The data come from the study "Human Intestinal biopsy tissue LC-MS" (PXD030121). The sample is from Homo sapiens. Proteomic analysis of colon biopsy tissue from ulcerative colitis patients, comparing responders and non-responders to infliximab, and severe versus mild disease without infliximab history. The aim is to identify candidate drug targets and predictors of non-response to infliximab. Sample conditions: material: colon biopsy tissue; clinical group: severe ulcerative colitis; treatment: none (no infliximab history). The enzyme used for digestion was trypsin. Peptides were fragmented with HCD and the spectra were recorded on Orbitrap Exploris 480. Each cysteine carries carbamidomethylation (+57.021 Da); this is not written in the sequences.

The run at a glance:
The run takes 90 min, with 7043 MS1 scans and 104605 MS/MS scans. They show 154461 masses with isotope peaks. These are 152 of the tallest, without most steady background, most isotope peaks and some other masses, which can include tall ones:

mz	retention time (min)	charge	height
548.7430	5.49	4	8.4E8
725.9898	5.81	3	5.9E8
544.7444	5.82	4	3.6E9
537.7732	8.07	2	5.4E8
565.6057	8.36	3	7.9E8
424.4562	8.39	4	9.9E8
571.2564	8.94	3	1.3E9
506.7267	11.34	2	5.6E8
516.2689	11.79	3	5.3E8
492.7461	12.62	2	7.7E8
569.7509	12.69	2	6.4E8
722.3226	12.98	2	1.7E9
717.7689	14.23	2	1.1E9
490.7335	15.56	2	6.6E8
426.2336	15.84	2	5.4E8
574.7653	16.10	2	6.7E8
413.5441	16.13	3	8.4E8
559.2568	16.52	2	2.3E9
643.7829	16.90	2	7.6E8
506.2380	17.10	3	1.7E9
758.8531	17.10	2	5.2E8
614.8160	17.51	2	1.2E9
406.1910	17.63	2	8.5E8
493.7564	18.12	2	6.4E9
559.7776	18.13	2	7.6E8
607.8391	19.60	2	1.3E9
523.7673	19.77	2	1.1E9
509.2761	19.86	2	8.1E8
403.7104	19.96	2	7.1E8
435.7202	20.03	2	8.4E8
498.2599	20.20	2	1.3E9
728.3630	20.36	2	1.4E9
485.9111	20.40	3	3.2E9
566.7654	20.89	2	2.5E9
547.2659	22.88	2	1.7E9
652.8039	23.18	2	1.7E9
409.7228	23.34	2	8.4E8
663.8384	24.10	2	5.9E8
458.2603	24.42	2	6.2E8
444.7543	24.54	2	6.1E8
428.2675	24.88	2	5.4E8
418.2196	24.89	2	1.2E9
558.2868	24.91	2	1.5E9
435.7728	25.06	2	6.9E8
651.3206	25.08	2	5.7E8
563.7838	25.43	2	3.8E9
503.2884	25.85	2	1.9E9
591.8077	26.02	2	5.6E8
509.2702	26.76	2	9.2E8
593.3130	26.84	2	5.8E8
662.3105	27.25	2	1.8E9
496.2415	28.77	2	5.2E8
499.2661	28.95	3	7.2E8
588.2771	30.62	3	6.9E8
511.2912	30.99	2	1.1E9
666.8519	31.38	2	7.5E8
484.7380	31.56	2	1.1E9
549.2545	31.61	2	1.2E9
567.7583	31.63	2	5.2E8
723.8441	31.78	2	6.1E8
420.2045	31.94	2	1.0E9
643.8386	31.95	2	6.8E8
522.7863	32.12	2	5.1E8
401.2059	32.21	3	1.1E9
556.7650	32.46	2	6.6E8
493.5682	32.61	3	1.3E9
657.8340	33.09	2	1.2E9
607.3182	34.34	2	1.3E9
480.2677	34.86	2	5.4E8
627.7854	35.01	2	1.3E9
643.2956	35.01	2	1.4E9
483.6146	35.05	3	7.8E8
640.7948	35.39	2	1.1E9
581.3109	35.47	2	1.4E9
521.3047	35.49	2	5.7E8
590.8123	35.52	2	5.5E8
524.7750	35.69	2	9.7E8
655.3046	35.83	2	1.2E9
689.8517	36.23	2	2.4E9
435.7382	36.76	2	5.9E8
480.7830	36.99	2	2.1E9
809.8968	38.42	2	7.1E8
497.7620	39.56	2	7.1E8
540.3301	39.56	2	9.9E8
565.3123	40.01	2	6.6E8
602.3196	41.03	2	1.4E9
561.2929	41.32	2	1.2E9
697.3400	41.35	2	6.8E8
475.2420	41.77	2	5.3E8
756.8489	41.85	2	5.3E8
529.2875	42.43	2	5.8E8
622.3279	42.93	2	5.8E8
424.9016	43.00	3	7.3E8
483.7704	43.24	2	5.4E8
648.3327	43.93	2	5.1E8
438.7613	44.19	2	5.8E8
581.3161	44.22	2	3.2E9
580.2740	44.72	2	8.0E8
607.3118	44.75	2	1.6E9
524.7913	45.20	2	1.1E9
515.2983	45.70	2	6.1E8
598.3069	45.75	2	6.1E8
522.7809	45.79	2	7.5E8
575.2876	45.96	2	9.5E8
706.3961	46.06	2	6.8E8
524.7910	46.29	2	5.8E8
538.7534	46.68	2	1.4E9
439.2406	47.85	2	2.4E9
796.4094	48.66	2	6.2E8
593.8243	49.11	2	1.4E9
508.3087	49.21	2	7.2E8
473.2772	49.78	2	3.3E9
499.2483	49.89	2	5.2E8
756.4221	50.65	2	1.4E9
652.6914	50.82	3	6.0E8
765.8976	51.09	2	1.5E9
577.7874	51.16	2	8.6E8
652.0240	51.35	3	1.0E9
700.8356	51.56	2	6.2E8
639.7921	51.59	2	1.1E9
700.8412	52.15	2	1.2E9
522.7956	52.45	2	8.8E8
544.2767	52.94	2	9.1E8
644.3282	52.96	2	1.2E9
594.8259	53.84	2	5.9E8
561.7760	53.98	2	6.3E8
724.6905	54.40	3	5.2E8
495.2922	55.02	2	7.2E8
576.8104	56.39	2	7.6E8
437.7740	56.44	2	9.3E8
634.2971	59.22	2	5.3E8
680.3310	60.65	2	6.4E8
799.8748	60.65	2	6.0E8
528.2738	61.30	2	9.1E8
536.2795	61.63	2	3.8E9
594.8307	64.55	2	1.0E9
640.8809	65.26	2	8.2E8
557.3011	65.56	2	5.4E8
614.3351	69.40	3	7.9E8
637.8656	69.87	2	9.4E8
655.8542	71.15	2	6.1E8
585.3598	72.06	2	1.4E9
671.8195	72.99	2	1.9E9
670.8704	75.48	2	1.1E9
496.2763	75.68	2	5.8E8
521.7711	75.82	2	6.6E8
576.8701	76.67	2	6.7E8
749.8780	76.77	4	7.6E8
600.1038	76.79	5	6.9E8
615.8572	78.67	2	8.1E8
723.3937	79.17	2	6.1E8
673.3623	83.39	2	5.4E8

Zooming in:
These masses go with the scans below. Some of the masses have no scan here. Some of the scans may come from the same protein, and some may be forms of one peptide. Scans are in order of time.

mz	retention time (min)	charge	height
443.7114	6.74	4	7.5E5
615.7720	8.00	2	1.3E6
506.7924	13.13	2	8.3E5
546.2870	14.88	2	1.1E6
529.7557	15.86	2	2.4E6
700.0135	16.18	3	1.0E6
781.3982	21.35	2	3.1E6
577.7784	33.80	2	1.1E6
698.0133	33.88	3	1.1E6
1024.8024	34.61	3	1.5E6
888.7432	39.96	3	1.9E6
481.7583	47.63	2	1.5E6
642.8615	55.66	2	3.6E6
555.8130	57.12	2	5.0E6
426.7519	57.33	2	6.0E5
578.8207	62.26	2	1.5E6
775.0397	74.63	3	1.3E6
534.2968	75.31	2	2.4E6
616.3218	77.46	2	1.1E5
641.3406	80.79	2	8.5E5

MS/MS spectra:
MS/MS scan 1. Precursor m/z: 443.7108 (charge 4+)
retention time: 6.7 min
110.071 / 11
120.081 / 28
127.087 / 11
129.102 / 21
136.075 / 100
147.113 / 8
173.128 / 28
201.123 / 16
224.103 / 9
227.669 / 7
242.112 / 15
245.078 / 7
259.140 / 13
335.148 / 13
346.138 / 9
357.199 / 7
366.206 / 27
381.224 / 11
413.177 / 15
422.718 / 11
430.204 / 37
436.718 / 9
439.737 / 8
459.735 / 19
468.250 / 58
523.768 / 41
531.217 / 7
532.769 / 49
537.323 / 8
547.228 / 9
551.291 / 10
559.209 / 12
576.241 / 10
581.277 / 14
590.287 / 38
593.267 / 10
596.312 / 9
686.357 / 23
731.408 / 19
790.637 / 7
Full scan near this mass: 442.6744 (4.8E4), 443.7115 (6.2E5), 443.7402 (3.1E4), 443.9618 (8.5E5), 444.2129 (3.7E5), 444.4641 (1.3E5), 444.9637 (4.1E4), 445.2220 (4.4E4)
Shortlist:
1) SK(+43.01)GNYDEGFGHRPHK [tentative]
2) (+43.01)-SKGNYDEGFGHRPHK [doubtful]
Source protein: LIM domain and actin-binding protein 1 (LIMA1, Q9UHB6)
Peak assignments (best match): 147.113 y_1, 381.224 y_3, 537.323 y_4, 731.408 y_6, 366.206 y_6^2, 439.737 y_7^2, 468.250 y_8^2, 532.769 y_9^2, 590.287 y_10^2, 259.140 b_2, 430.204 b_4, 593.267 b_5, 129.102 y_1-18, 459.735 y_8-17^2, 523.768 y_9-18^2, 581.277 y_10-18^2, 242.112 b_2-17, 413.177 b_4-17, 576.241 b_5-17, 346.138 b_6-17^2, 245.078 int. DE, 110.071 immonium H, 120.081 immonium F, 136.075 immonium Y

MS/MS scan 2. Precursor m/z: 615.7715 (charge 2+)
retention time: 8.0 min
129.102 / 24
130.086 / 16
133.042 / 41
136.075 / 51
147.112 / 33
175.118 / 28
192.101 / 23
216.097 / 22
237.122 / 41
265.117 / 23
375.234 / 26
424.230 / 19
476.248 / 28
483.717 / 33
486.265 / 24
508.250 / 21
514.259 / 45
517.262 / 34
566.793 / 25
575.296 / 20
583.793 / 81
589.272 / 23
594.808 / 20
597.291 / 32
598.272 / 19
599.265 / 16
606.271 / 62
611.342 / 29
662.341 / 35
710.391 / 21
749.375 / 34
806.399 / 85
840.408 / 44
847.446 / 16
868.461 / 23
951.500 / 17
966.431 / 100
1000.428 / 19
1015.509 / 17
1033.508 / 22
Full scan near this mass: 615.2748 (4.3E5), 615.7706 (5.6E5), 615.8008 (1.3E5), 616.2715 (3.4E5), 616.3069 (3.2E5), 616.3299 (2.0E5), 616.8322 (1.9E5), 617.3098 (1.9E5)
Shortlist:
1) YTCGSSVEATR [confident]
Source protein: NLR family CARD domain-containing protein 4 (NLRC4, Q9NPP4)
Peak assignments: 175.118 y_1, 476.248 y_4, 662.341 y_6, 749.375 y_7, 806.399 y_8, 966.431 y_9, 483.717 y_9^2, 265.117 b_2, 237.122 a_2, 133.042 immonium C(cam), 136.075 immonium Y

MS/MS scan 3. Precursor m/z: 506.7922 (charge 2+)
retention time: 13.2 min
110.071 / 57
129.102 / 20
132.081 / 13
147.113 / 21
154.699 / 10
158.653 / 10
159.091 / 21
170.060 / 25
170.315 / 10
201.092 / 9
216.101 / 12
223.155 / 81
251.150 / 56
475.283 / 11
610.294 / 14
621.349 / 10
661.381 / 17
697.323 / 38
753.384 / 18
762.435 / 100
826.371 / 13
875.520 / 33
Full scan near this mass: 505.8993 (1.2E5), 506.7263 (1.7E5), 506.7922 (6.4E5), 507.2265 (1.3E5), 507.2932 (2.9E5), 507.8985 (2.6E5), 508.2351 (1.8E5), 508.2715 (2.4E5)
Shortlist:
1) HITSVTNLK [confident]
Source protein: NLR family CARD domain-containing protein 4 (NLRC4, Q9NPP4)
Peak assignments: 147.113 y_1, 475.283 y_4, 661.381 y_6, 762.435 y_7, 875.520 y_8, 251.150 b_2, 753.384 b_7, 129.102 y_1-18, 223.155 a_2, 110.071 immonium H

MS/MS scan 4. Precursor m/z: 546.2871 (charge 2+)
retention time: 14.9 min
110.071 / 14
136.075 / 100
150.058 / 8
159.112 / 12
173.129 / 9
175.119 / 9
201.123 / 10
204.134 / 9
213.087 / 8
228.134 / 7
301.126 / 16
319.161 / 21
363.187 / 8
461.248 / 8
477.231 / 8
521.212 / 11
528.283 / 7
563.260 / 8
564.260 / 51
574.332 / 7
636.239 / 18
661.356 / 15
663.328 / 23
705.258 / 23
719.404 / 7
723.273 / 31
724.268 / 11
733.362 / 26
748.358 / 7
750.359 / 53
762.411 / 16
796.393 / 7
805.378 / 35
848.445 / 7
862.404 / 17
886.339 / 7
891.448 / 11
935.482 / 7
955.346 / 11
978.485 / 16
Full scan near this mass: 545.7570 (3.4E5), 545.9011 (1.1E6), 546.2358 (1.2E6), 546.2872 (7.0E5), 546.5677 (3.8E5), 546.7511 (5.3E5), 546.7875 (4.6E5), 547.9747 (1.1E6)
Shortlist:
1) LSETSIK(+43.01)DR [tentative]
Source protein: LIM domain and actin-binding protein 1 (LIMA1, Q9UHB6), if the peptide is right
Peak assignments: 175.119 y_1, 461.248 y_3, 574.332 y_4, 661.356 y_5, 762.411 y_6, 891.448 y_7, 978.485 y_8, 201.123 b_2, 173.129 a_2

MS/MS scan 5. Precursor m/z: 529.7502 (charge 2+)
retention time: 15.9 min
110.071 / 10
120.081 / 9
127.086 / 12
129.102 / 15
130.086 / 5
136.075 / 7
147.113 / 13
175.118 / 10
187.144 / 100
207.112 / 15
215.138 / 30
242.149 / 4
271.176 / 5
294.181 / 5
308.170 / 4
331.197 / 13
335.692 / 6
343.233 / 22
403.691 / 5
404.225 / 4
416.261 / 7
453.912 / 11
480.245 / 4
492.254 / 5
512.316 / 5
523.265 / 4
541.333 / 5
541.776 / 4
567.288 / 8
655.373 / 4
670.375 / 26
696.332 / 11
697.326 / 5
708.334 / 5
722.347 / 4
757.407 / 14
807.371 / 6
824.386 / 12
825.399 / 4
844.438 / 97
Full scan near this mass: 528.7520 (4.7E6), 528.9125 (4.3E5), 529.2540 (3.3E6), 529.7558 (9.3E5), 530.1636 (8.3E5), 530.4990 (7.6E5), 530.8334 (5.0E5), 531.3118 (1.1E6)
Shortlist:
1) SFQEYTAGR [confident]
Source protein: NLR family CARD domain-containing protein 4 (NLRC4, Q9NPP4)
Peak assignments: 175.118 y_1, 404.225 y_4, 567.288 y_5, 696.332 y_6, 824.386 y_7, 807.371 y_7-17, 403.691 y_7-18^2, 207.112 a_2, 120.081 immonium F, 136.075 immonium Y

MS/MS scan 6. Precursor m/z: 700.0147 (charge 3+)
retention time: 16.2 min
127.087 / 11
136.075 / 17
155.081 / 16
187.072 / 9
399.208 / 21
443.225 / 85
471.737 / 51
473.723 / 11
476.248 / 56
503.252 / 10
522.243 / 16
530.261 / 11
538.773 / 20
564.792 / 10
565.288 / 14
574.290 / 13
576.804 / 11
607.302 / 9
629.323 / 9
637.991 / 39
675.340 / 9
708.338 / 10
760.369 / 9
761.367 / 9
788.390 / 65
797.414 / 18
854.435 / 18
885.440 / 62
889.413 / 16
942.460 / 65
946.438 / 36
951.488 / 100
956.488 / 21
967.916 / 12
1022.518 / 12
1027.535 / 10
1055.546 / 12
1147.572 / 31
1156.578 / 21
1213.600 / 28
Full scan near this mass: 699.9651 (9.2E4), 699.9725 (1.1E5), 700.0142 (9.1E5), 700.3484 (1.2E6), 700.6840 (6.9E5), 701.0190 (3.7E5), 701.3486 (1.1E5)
Shortlist:
1) GEP(+15.99)GPHGIQGPIGPP(+15.99)GEEGKR [doubtful]
Source protein: Collagen alpha-2(V) chain (COL5A2, P05997), if the peptide is right
Peak assignments: 675.340 y_6, 788.390 y_7, 885.440 y_8, 443.225 y_8^2, 942.460 y_9, 471.737 y_9^2, 1055.546 y_10, 576.804 y_11^2, 956.488 y_19^2, 637.991 y_19^3, 187.072 b_2, 761.367 b_8, 889.413 b_9, 946.438 b_10, 473.723 b_10^2, 522.243 b_11^2, 1156.578 b_12, 1213.600 b_13, 607.302 b_13^2, 127.087 int. GP-28, 155.081 int. GP

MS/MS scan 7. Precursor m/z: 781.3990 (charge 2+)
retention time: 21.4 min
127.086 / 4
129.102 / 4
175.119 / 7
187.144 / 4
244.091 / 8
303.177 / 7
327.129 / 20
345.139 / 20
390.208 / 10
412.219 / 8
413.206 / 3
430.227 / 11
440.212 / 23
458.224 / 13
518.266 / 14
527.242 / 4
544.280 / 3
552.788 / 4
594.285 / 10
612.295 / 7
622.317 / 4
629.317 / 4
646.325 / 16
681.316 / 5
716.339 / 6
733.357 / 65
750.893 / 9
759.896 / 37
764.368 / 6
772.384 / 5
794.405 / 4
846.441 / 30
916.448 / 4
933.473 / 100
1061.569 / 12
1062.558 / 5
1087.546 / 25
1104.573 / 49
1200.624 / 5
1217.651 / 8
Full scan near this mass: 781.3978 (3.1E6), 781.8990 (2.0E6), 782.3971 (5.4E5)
Shortlist:
1) VGEGPYLISDLDQR [fairly confident]
Source protein: ATP-binding cassette sub-family C member 12 (ABCC12, Q96J65)
Peak assignments: 175.119 y_1, 303.177 y_2, 646.325 y_5, 733.357 y_6, 846.441 y_7, 440.212 b_5, 1104.573 y_9-18, 552.788 y_9-18^2, 129.102 a_2, 412.219 a_5, 772.384 parent-18^2

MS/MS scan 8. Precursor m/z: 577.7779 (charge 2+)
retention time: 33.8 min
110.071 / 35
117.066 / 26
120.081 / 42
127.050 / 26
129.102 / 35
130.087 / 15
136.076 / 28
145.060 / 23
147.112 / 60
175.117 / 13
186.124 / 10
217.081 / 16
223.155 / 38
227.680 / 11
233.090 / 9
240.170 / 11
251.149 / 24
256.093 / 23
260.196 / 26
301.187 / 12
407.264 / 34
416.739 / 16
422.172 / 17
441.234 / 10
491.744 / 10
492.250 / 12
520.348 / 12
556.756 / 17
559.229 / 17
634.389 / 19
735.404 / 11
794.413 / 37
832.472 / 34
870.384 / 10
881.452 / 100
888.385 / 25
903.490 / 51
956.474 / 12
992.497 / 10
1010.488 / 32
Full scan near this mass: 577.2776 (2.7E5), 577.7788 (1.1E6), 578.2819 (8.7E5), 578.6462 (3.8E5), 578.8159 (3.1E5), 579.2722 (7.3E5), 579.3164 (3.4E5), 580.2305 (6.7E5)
Shortlist:
1) GSESCNLFLK [confident]
Source protein: NLR family CARD domain-containing protein 4 (NLRC4, Q9NPP4)
Peak assignments: 147.112 y_1, 260.196 y_2, 407.264 y_3, 520.348 y_4, 634.389 y_5, 794.413 y_6, 881.452 y_7, 441.234 y_7^2, 1010.488 y_8, 145.060 b_2, 129.102 y_1-18, 130.087 y_1-17, 127.050 b_2-18, 256.093 b_3-18, 117.066 a_2, 217.081 int. SE, 120.081 immonium F

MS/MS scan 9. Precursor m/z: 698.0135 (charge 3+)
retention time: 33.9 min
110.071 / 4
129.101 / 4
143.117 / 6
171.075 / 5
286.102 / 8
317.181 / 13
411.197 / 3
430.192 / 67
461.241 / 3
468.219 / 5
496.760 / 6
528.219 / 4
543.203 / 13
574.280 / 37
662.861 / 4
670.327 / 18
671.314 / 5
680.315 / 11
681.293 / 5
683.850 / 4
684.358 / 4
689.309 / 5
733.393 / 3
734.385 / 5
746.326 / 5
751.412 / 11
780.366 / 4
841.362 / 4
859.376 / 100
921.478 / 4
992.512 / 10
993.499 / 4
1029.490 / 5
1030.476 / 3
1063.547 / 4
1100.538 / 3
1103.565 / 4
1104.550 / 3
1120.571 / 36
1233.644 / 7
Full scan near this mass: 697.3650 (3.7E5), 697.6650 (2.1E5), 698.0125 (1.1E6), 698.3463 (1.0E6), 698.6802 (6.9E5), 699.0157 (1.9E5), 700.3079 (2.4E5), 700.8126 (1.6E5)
Shortlist:
1) GLLGPQGQP(+15.99)GAAGIP(+15.99)GDP(+15.99)GSP(+15.99)GK [leaning]
Source protein: Collagen alpha-1(VII) chain (COL7A1, Q02388), if the peptide is right
Peak assignments: 317.181 y_3, 461.241 y_5, 574.280 y_6, 689.309 y_7, 746.326 y_8, 859.376 y_9, 430.192 y_9^2, 1029.490 y_11, 671.314 y_15^2, 751.412 b_8, 921.478 b_10, 992.512 b_11, 1063.547 b_12, 1120.571 b_13, 1233.644 b_14, 129.101 y_1-18, 841.362 y_9-18, 733.393 b_8-18, 734.385 b_8-17, 143.117 a_2, 171.075 int. P(+15.99)G, 286.102 int. P(+15.99)GD, 411.197 int. PQGQ, 543.203 int. P(+15.99)GDP(+15.99)GS

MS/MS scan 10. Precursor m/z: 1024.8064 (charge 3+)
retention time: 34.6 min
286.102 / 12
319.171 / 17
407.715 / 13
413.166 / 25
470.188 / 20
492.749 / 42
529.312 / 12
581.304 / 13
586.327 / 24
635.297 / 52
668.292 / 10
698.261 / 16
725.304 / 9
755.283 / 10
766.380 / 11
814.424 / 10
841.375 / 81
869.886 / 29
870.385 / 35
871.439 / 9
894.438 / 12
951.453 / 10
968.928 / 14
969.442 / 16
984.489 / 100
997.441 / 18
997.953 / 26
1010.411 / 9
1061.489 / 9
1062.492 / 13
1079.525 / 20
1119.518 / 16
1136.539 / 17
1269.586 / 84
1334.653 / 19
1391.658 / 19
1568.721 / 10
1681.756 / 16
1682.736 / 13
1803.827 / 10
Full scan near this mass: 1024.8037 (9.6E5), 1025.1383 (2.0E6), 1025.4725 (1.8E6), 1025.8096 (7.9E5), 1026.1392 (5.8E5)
Shortlist:
1) GPQGLQGQQGGAGPTGP(+15.99)P(+15.99)GEP(+15.99)GDP(+15.99)GPMGPIGSR [leaning]
Source protein: Collagen alpha-2(V) chain (COL5A2, P05997), if the peptide is right
Peak assignments: 319.171 y_3, 529.312 y_5, 586.327 y_6, 814.424 y_8, 407.715 y_8^2, 871.439 y_9, 984.489 y_10, 492.749 y_10^2, 1269.586 y_13, 635.297 y_13^2, 1568.721 y_16, 1681.756 y_17, 841.375 y_17^2, 869.886 y_18^2, 968.928 y_20^2, 997.441 y_21^2, 1061.489 y_23^2, 581.304 b_6, 766.380 b_8, 894.438 b_9, 951.453 b_10, 1079.525 b_12, 1136.539 b_13, 1334.653 b_15, 1391.658 b_16, 1803.827 b_20, 1062.492 b_12-17, 1119.518 b_13-17, 286.102 int. P(+15.99)GD, 413.166 int. P(+15.99)P(+15.99)GE, 470.188 int. P(+15.99)GEP(+15.99)G, 870.385 y_18^2 iso1

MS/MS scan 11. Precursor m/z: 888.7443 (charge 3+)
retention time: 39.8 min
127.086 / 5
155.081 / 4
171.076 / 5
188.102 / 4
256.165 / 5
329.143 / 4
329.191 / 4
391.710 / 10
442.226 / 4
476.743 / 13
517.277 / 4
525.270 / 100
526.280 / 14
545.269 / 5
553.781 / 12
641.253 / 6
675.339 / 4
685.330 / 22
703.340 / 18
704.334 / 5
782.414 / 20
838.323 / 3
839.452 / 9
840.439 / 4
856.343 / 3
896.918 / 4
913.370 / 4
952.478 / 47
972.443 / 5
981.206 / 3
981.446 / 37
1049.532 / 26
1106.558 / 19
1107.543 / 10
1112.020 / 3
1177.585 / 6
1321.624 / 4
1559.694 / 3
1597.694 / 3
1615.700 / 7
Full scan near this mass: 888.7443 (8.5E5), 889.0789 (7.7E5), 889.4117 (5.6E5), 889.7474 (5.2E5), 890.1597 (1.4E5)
Shortlist:
1) GTP(+15.99)GIGGFP(+15.99)GPSGNDGSAGPP(+15.99)GPP(+15.99)GSVGPR [doubtful]
Source protein: Collagen alpha-1(VII) chain (COL7A1, Q02388), if the peptide is right
Peak assignments: 329.191 y_3, 782.414 y_8, 391.710 y_8^2, 952.478 y_10, 476.743 y_10^2, 1049.532 y_11, 525.270 y_11^2, 1106.558 y_12, 553.781 y_12^2, 1177.585 y_13, 1321.624 y_15, 981.446 y_22^2, 329.143 b_4, 442.226 b_5, 703.340 b_8, 1615.700 b_19, 545.269 y_12-17^2, 972.443 y_22-18^2, 685.330 b_8-18, 1597.694 b_19-18, 675.339 a_8, 127.086 int. GP-28, 155.081 int. GP, 171.076 int. P(+15.99)G

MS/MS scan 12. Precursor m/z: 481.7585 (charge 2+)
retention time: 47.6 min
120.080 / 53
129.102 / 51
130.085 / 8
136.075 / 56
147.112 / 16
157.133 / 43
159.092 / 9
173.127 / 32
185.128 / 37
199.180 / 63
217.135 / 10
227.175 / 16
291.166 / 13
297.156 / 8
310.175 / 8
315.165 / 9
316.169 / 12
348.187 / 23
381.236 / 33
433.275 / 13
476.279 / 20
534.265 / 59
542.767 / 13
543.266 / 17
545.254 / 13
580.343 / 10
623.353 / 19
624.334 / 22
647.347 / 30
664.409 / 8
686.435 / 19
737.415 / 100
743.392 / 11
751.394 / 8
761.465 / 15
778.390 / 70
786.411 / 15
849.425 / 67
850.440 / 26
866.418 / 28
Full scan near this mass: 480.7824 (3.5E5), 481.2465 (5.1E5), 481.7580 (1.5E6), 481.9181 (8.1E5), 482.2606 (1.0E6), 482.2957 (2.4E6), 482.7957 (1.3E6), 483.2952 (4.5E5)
Shortlist:
1) IAMLWGSGK [confident]
Source protein: NLR family CARD domain-containing protein 4 (NLRC4, Q9NPP4)
Peak assignments: 147.112 y_1, 291.166 y_3, 348.187 y_4, 534.265 y_5, 647.347 y_6, 778.390 y_7, 849.425 y_8, 185.128 b_2, 316.169 b_3, 129.102 y_1-18, 130.085 y_1-17, 157.133 a_2, 159.092 immonium W

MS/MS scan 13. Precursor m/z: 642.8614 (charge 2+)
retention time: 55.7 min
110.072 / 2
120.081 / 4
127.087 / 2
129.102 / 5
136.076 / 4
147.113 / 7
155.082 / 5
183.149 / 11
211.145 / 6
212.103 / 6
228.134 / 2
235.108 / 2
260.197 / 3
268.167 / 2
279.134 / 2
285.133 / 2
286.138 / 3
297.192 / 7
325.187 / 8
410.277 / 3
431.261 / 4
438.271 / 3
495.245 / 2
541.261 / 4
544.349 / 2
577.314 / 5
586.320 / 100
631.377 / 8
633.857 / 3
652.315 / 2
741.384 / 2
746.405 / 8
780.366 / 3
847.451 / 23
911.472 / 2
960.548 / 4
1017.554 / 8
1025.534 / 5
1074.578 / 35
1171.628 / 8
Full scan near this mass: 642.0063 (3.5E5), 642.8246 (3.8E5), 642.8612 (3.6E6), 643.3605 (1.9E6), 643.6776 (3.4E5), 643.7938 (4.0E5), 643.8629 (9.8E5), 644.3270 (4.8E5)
Shortlist:
1) LPGGLTDSLGNLK [confident]
Source protein: NLR family CARD domain-containing protein 4 (NLRC4, Q9NPP4)
Peak assignments: 147.113 y_1, 260.197 y_2, 431.261 y_4, 544.349 y_5, 631.377 y_6, 746.405 y_7, 847.451 y_8, 1017.554 y_10, 1074.578 y_11, 1171.628 y_12, 586.320 y_12^2, 211.145 b_2, 268.167 b_3, 325.187 b_4, 438.271 b_5, 741.384 b_8, 1025.534 b_11, 129.102 y_1-18, 577.314 y_12-18^2, 183.149 a_2, 297.192 a_4, 410.277 a_5, 633.857 parent-18^2, 127.087 int. PG-28, 155.082 int. PG, 212.103 int. PGG, 228.134 int. NL, 541.261 int. PGGLTD

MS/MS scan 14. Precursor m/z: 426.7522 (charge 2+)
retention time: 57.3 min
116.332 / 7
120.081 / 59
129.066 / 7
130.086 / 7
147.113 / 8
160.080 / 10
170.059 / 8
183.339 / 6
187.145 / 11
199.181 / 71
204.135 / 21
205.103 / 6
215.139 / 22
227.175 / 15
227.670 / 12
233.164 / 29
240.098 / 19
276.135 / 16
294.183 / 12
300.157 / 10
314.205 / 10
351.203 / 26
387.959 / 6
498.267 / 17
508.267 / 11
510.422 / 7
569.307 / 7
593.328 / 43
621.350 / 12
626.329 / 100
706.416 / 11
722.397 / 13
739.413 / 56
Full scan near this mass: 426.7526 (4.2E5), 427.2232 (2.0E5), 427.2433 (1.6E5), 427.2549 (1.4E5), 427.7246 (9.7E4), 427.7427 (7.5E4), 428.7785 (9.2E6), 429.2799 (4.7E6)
Shortlist:
1) ILGAFFGK [confident]
Source protein: NLR family CARD domain-containing protein 4 (NLRC4, Q9NPP4)
Peak assignments: 147.113 y_1, 204.135 y_2, 351.203 y_3, 498.267 y_4, 569.307 y_5, 626.329 y_6, 739.413 y_7, 227.175 b_2, 130.086 y_1-17, 199.181 a_2, 129.066 int. GA, 276.135 int. GAF, 120.081 immonium F

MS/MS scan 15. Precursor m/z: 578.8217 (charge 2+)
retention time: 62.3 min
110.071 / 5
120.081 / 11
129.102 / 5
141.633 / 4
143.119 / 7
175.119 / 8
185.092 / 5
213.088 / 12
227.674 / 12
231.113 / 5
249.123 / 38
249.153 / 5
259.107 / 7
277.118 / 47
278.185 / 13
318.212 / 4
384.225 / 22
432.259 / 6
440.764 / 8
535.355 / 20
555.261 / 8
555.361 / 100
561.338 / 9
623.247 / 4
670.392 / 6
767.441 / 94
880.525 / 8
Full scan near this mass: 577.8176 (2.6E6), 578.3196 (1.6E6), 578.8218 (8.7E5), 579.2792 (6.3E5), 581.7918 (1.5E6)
Shortlist:
1) EFLPDPALVR [confident]
Source protein: NLR family CARD domain-containing protein 4 (NLRC4, Q9NPP4)
Peak assignments: 175.119 y_1, 555.361 y_5, 278.185 y_5^2, 670.392 y_6, 767.441 y_7, 384.225 y_7^2, 880.525 y_8, 440.764 y_8^2, 277.118 b_2, 259.107 b_2-18, 249.123 a_2, 185.092 int. PD-28, 213.088 int. PD, 120.081 immonium F

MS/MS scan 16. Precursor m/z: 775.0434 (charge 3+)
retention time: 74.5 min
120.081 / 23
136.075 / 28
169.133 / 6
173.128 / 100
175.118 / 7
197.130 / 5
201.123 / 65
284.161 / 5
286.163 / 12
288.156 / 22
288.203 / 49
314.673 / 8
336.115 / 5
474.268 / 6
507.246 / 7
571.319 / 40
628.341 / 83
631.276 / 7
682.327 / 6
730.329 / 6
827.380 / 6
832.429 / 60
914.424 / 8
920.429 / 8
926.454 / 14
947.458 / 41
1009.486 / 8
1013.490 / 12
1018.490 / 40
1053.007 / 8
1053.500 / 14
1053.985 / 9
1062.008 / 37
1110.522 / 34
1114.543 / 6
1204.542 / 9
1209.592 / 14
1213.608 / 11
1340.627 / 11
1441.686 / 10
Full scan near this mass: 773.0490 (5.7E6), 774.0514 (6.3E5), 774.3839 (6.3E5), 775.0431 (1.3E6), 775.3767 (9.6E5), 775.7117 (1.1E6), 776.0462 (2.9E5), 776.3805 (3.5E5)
Shortlist:
1) SLSPVFNHTMVYDGFGPADLR [confident]
Source protein: Synaptotagmin-like protein 1 (SYTL1, Q8IYJ3)
Peak assignments: 175.118 y_1, 288.203 y_2, 474.268 y_4, 571.319 y_5, 286.163 y_5^2, 628.341 y_6, 314.673 y_6^2, 832.429 y_8, 947.458 y_9, 1110.522 y_10, 1209.592 y_11, 1340.627 y_12, 1441.686 y_13, 920.429 y_16^2, 1018.490 y_18^2, 1062.008 y_19^2, 201.123 b_2, 288.156 b_3, 1114.543 b_10, 1213.608 b_11, 1009.486 y_18-18^2, 1053.007 y_19-18^2, 1053.500 y_19-17^2, 173.128 a_2, 169.133 int. PV-28, 197.130 int. PV, 284.161 int. SPV, 120.081 immonium F, 136.075 immonium Y

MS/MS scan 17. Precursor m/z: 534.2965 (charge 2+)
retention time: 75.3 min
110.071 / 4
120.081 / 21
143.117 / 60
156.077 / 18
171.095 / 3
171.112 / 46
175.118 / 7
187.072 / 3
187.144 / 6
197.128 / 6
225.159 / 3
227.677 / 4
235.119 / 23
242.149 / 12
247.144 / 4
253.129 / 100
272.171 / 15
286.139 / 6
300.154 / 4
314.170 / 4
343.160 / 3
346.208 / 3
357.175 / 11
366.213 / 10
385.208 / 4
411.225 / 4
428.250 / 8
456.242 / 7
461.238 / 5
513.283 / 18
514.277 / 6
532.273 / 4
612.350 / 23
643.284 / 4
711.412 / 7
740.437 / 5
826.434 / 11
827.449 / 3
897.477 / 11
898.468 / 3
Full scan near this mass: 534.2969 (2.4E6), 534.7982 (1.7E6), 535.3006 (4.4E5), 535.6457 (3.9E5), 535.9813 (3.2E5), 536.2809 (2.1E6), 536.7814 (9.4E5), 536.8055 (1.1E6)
Shortlist:
1) GLADVVFLPH [confident]
Source protein: Collagen alpha-1(VII) chain (COL7A1, Q02388)
Peak assignments: 156.077 y_1, 253.129 y_2, 366.213 y_3, 513.283 y_4, 612.350 y_5, 711.412 y_6, 826.434 y_7, 897.477 y_8, 171.112 b_2, 242.149 b_3, 357.175 b_4, 456.242 b_5, 235.119 y_2-18, 143.117 a_2, 428.250 a_5, 187.072 int. AD, 247.144 int. VF, 286.139 int. ADV, 300.154 int. LAD, 314.170 int. DVV, 385.208 int. ADVV, 461.238 int. DVVF, 110.071 immonium H, 120.081 immonium F

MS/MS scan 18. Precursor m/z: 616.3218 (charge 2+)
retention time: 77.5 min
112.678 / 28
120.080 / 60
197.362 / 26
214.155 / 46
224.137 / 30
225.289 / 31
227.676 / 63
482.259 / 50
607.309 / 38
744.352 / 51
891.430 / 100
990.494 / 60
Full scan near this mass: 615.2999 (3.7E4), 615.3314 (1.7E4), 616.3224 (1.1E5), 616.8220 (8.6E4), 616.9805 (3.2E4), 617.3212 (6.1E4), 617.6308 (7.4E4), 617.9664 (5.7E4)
Shortlist:
1) QLVFFDFSTK [fairly confident]
Source protein: NLR family CARD domain-containing protein 4 (NLRC4, Q9NPP4)
Peak assignments: 482.259 y_4, 744.352 y_6, 891.430 y_7, 990.494 y_8, 224.137 b_2-18, 214.155 a_2, 607.309 parent-18^2, 120.080 immonium F

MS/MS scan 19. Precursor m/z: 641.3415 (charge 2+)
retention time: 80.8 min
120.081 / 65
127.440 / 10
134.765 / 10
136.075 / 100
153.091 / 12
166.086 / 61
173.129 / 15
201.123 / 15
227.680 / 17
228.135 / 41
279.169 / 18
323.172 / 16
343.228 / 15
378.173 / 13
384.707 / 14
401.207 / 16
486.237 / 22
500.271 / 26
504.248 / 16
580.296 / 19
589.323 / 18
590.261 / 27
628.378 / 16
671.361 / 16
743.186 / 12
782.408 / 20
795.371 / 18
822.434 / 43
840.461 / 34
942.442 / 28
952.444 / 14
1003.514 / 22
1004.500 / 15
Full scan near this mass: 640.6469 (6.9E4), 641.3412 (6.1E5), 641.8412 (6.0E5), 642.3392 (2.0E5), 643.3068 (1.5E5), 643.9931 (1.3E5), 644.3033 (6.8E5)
Shortlist:
1) VTGLEPGVSYIF [leaning]
Source protein: Collagen alpha-1(VII) chain (COL7A1, Q02388), if the peptide is right
Peak assignments: 166.086 y_1, 279.169 y_2, 782.408 y_7, 201.123 b_2, 500.271 b_5, 1003.514 b_10, 822.434 b_9-18, 173.129 a_2, 504.248 int. PGVSY, 120.081 immonium F, 136.075 immonium Y

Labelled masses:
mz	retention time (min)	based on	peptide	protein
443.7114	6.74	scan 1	SK(+43.01)GNYDEGFGHRPHK (site uncertain)	LIMA1
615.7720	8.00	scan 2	YTCGSSVEATR	NLRC4
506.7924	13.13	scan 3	HITSVTNLK	NLRC4
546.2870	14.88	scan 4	LSETSIK(+43.01)DR (only a guess)	LIMA1, if the peptide is right
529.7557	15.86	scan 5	SFQEYTAGR	NLRC4
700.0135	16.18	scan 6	GEP(+15.99)GPHGIQGPIGPP(+15.99)GEEGKR (only a guess)	COL5A2, if the peptide is right
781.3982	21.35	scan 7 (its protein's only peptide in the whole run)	VGEGPYLISDLDQR	ABCC12 (rests on one peptide)
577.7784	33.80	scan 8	GSESCNLFLK	NLRC4
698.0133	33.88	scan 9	GLLGPQGQP(+15.99)GAAGIP(+15.99)GDP(+15.99)GSP(+15.99)GK (uncertain)	COL7A1, if the peptide is right
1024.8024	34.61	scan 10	GPQGLQGQQGGAGPTGP(+15.99)P(+15.99)GEP(+15.99)GDP(+15.99)GPMGPIGSR (uncertain)	COL5A2, if the peptide is right
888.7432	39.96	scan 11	GTP(+15.99)GIGGFP(+15.99)GPSGNDGSAGPP(+15.99)GPP(+15.99)GSVGPR (only a guess)	COL7A1, if the peptide is right
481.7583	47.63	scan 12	IAMLWGSGK	NLRC4
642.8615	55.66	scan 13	LPGGLTDSLGNLK	NLRC4
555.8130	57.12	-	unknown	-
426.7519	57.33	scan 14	ILGAFFGK	NLRC4
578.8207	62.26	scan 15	EFLPDPALVR	NLRC4
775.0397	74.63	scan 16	SLSPVFNHTMVYDGFGPADLR	SYTL1
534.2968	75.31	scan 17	GLADVVFLPH	COL7A1
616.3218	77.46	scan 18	QLVFFDFSTK	NLRC4
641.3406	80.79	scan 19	VTGLEPGVSYIF (uncertain)	COL7A1, if the peptide is right

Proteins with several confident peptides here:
- Scans 2, 3, 5, 8, 12, 13, 14, 15 and 18: 9 peptides of NLR family CARD domain-containing protein 4 (NLRC4, Q9NPP4). These scans cover residues 62-71, 182-190, 445-453, 493-503, 731-739, 751-763, 926-933 and 966-985 of its 1024 residues.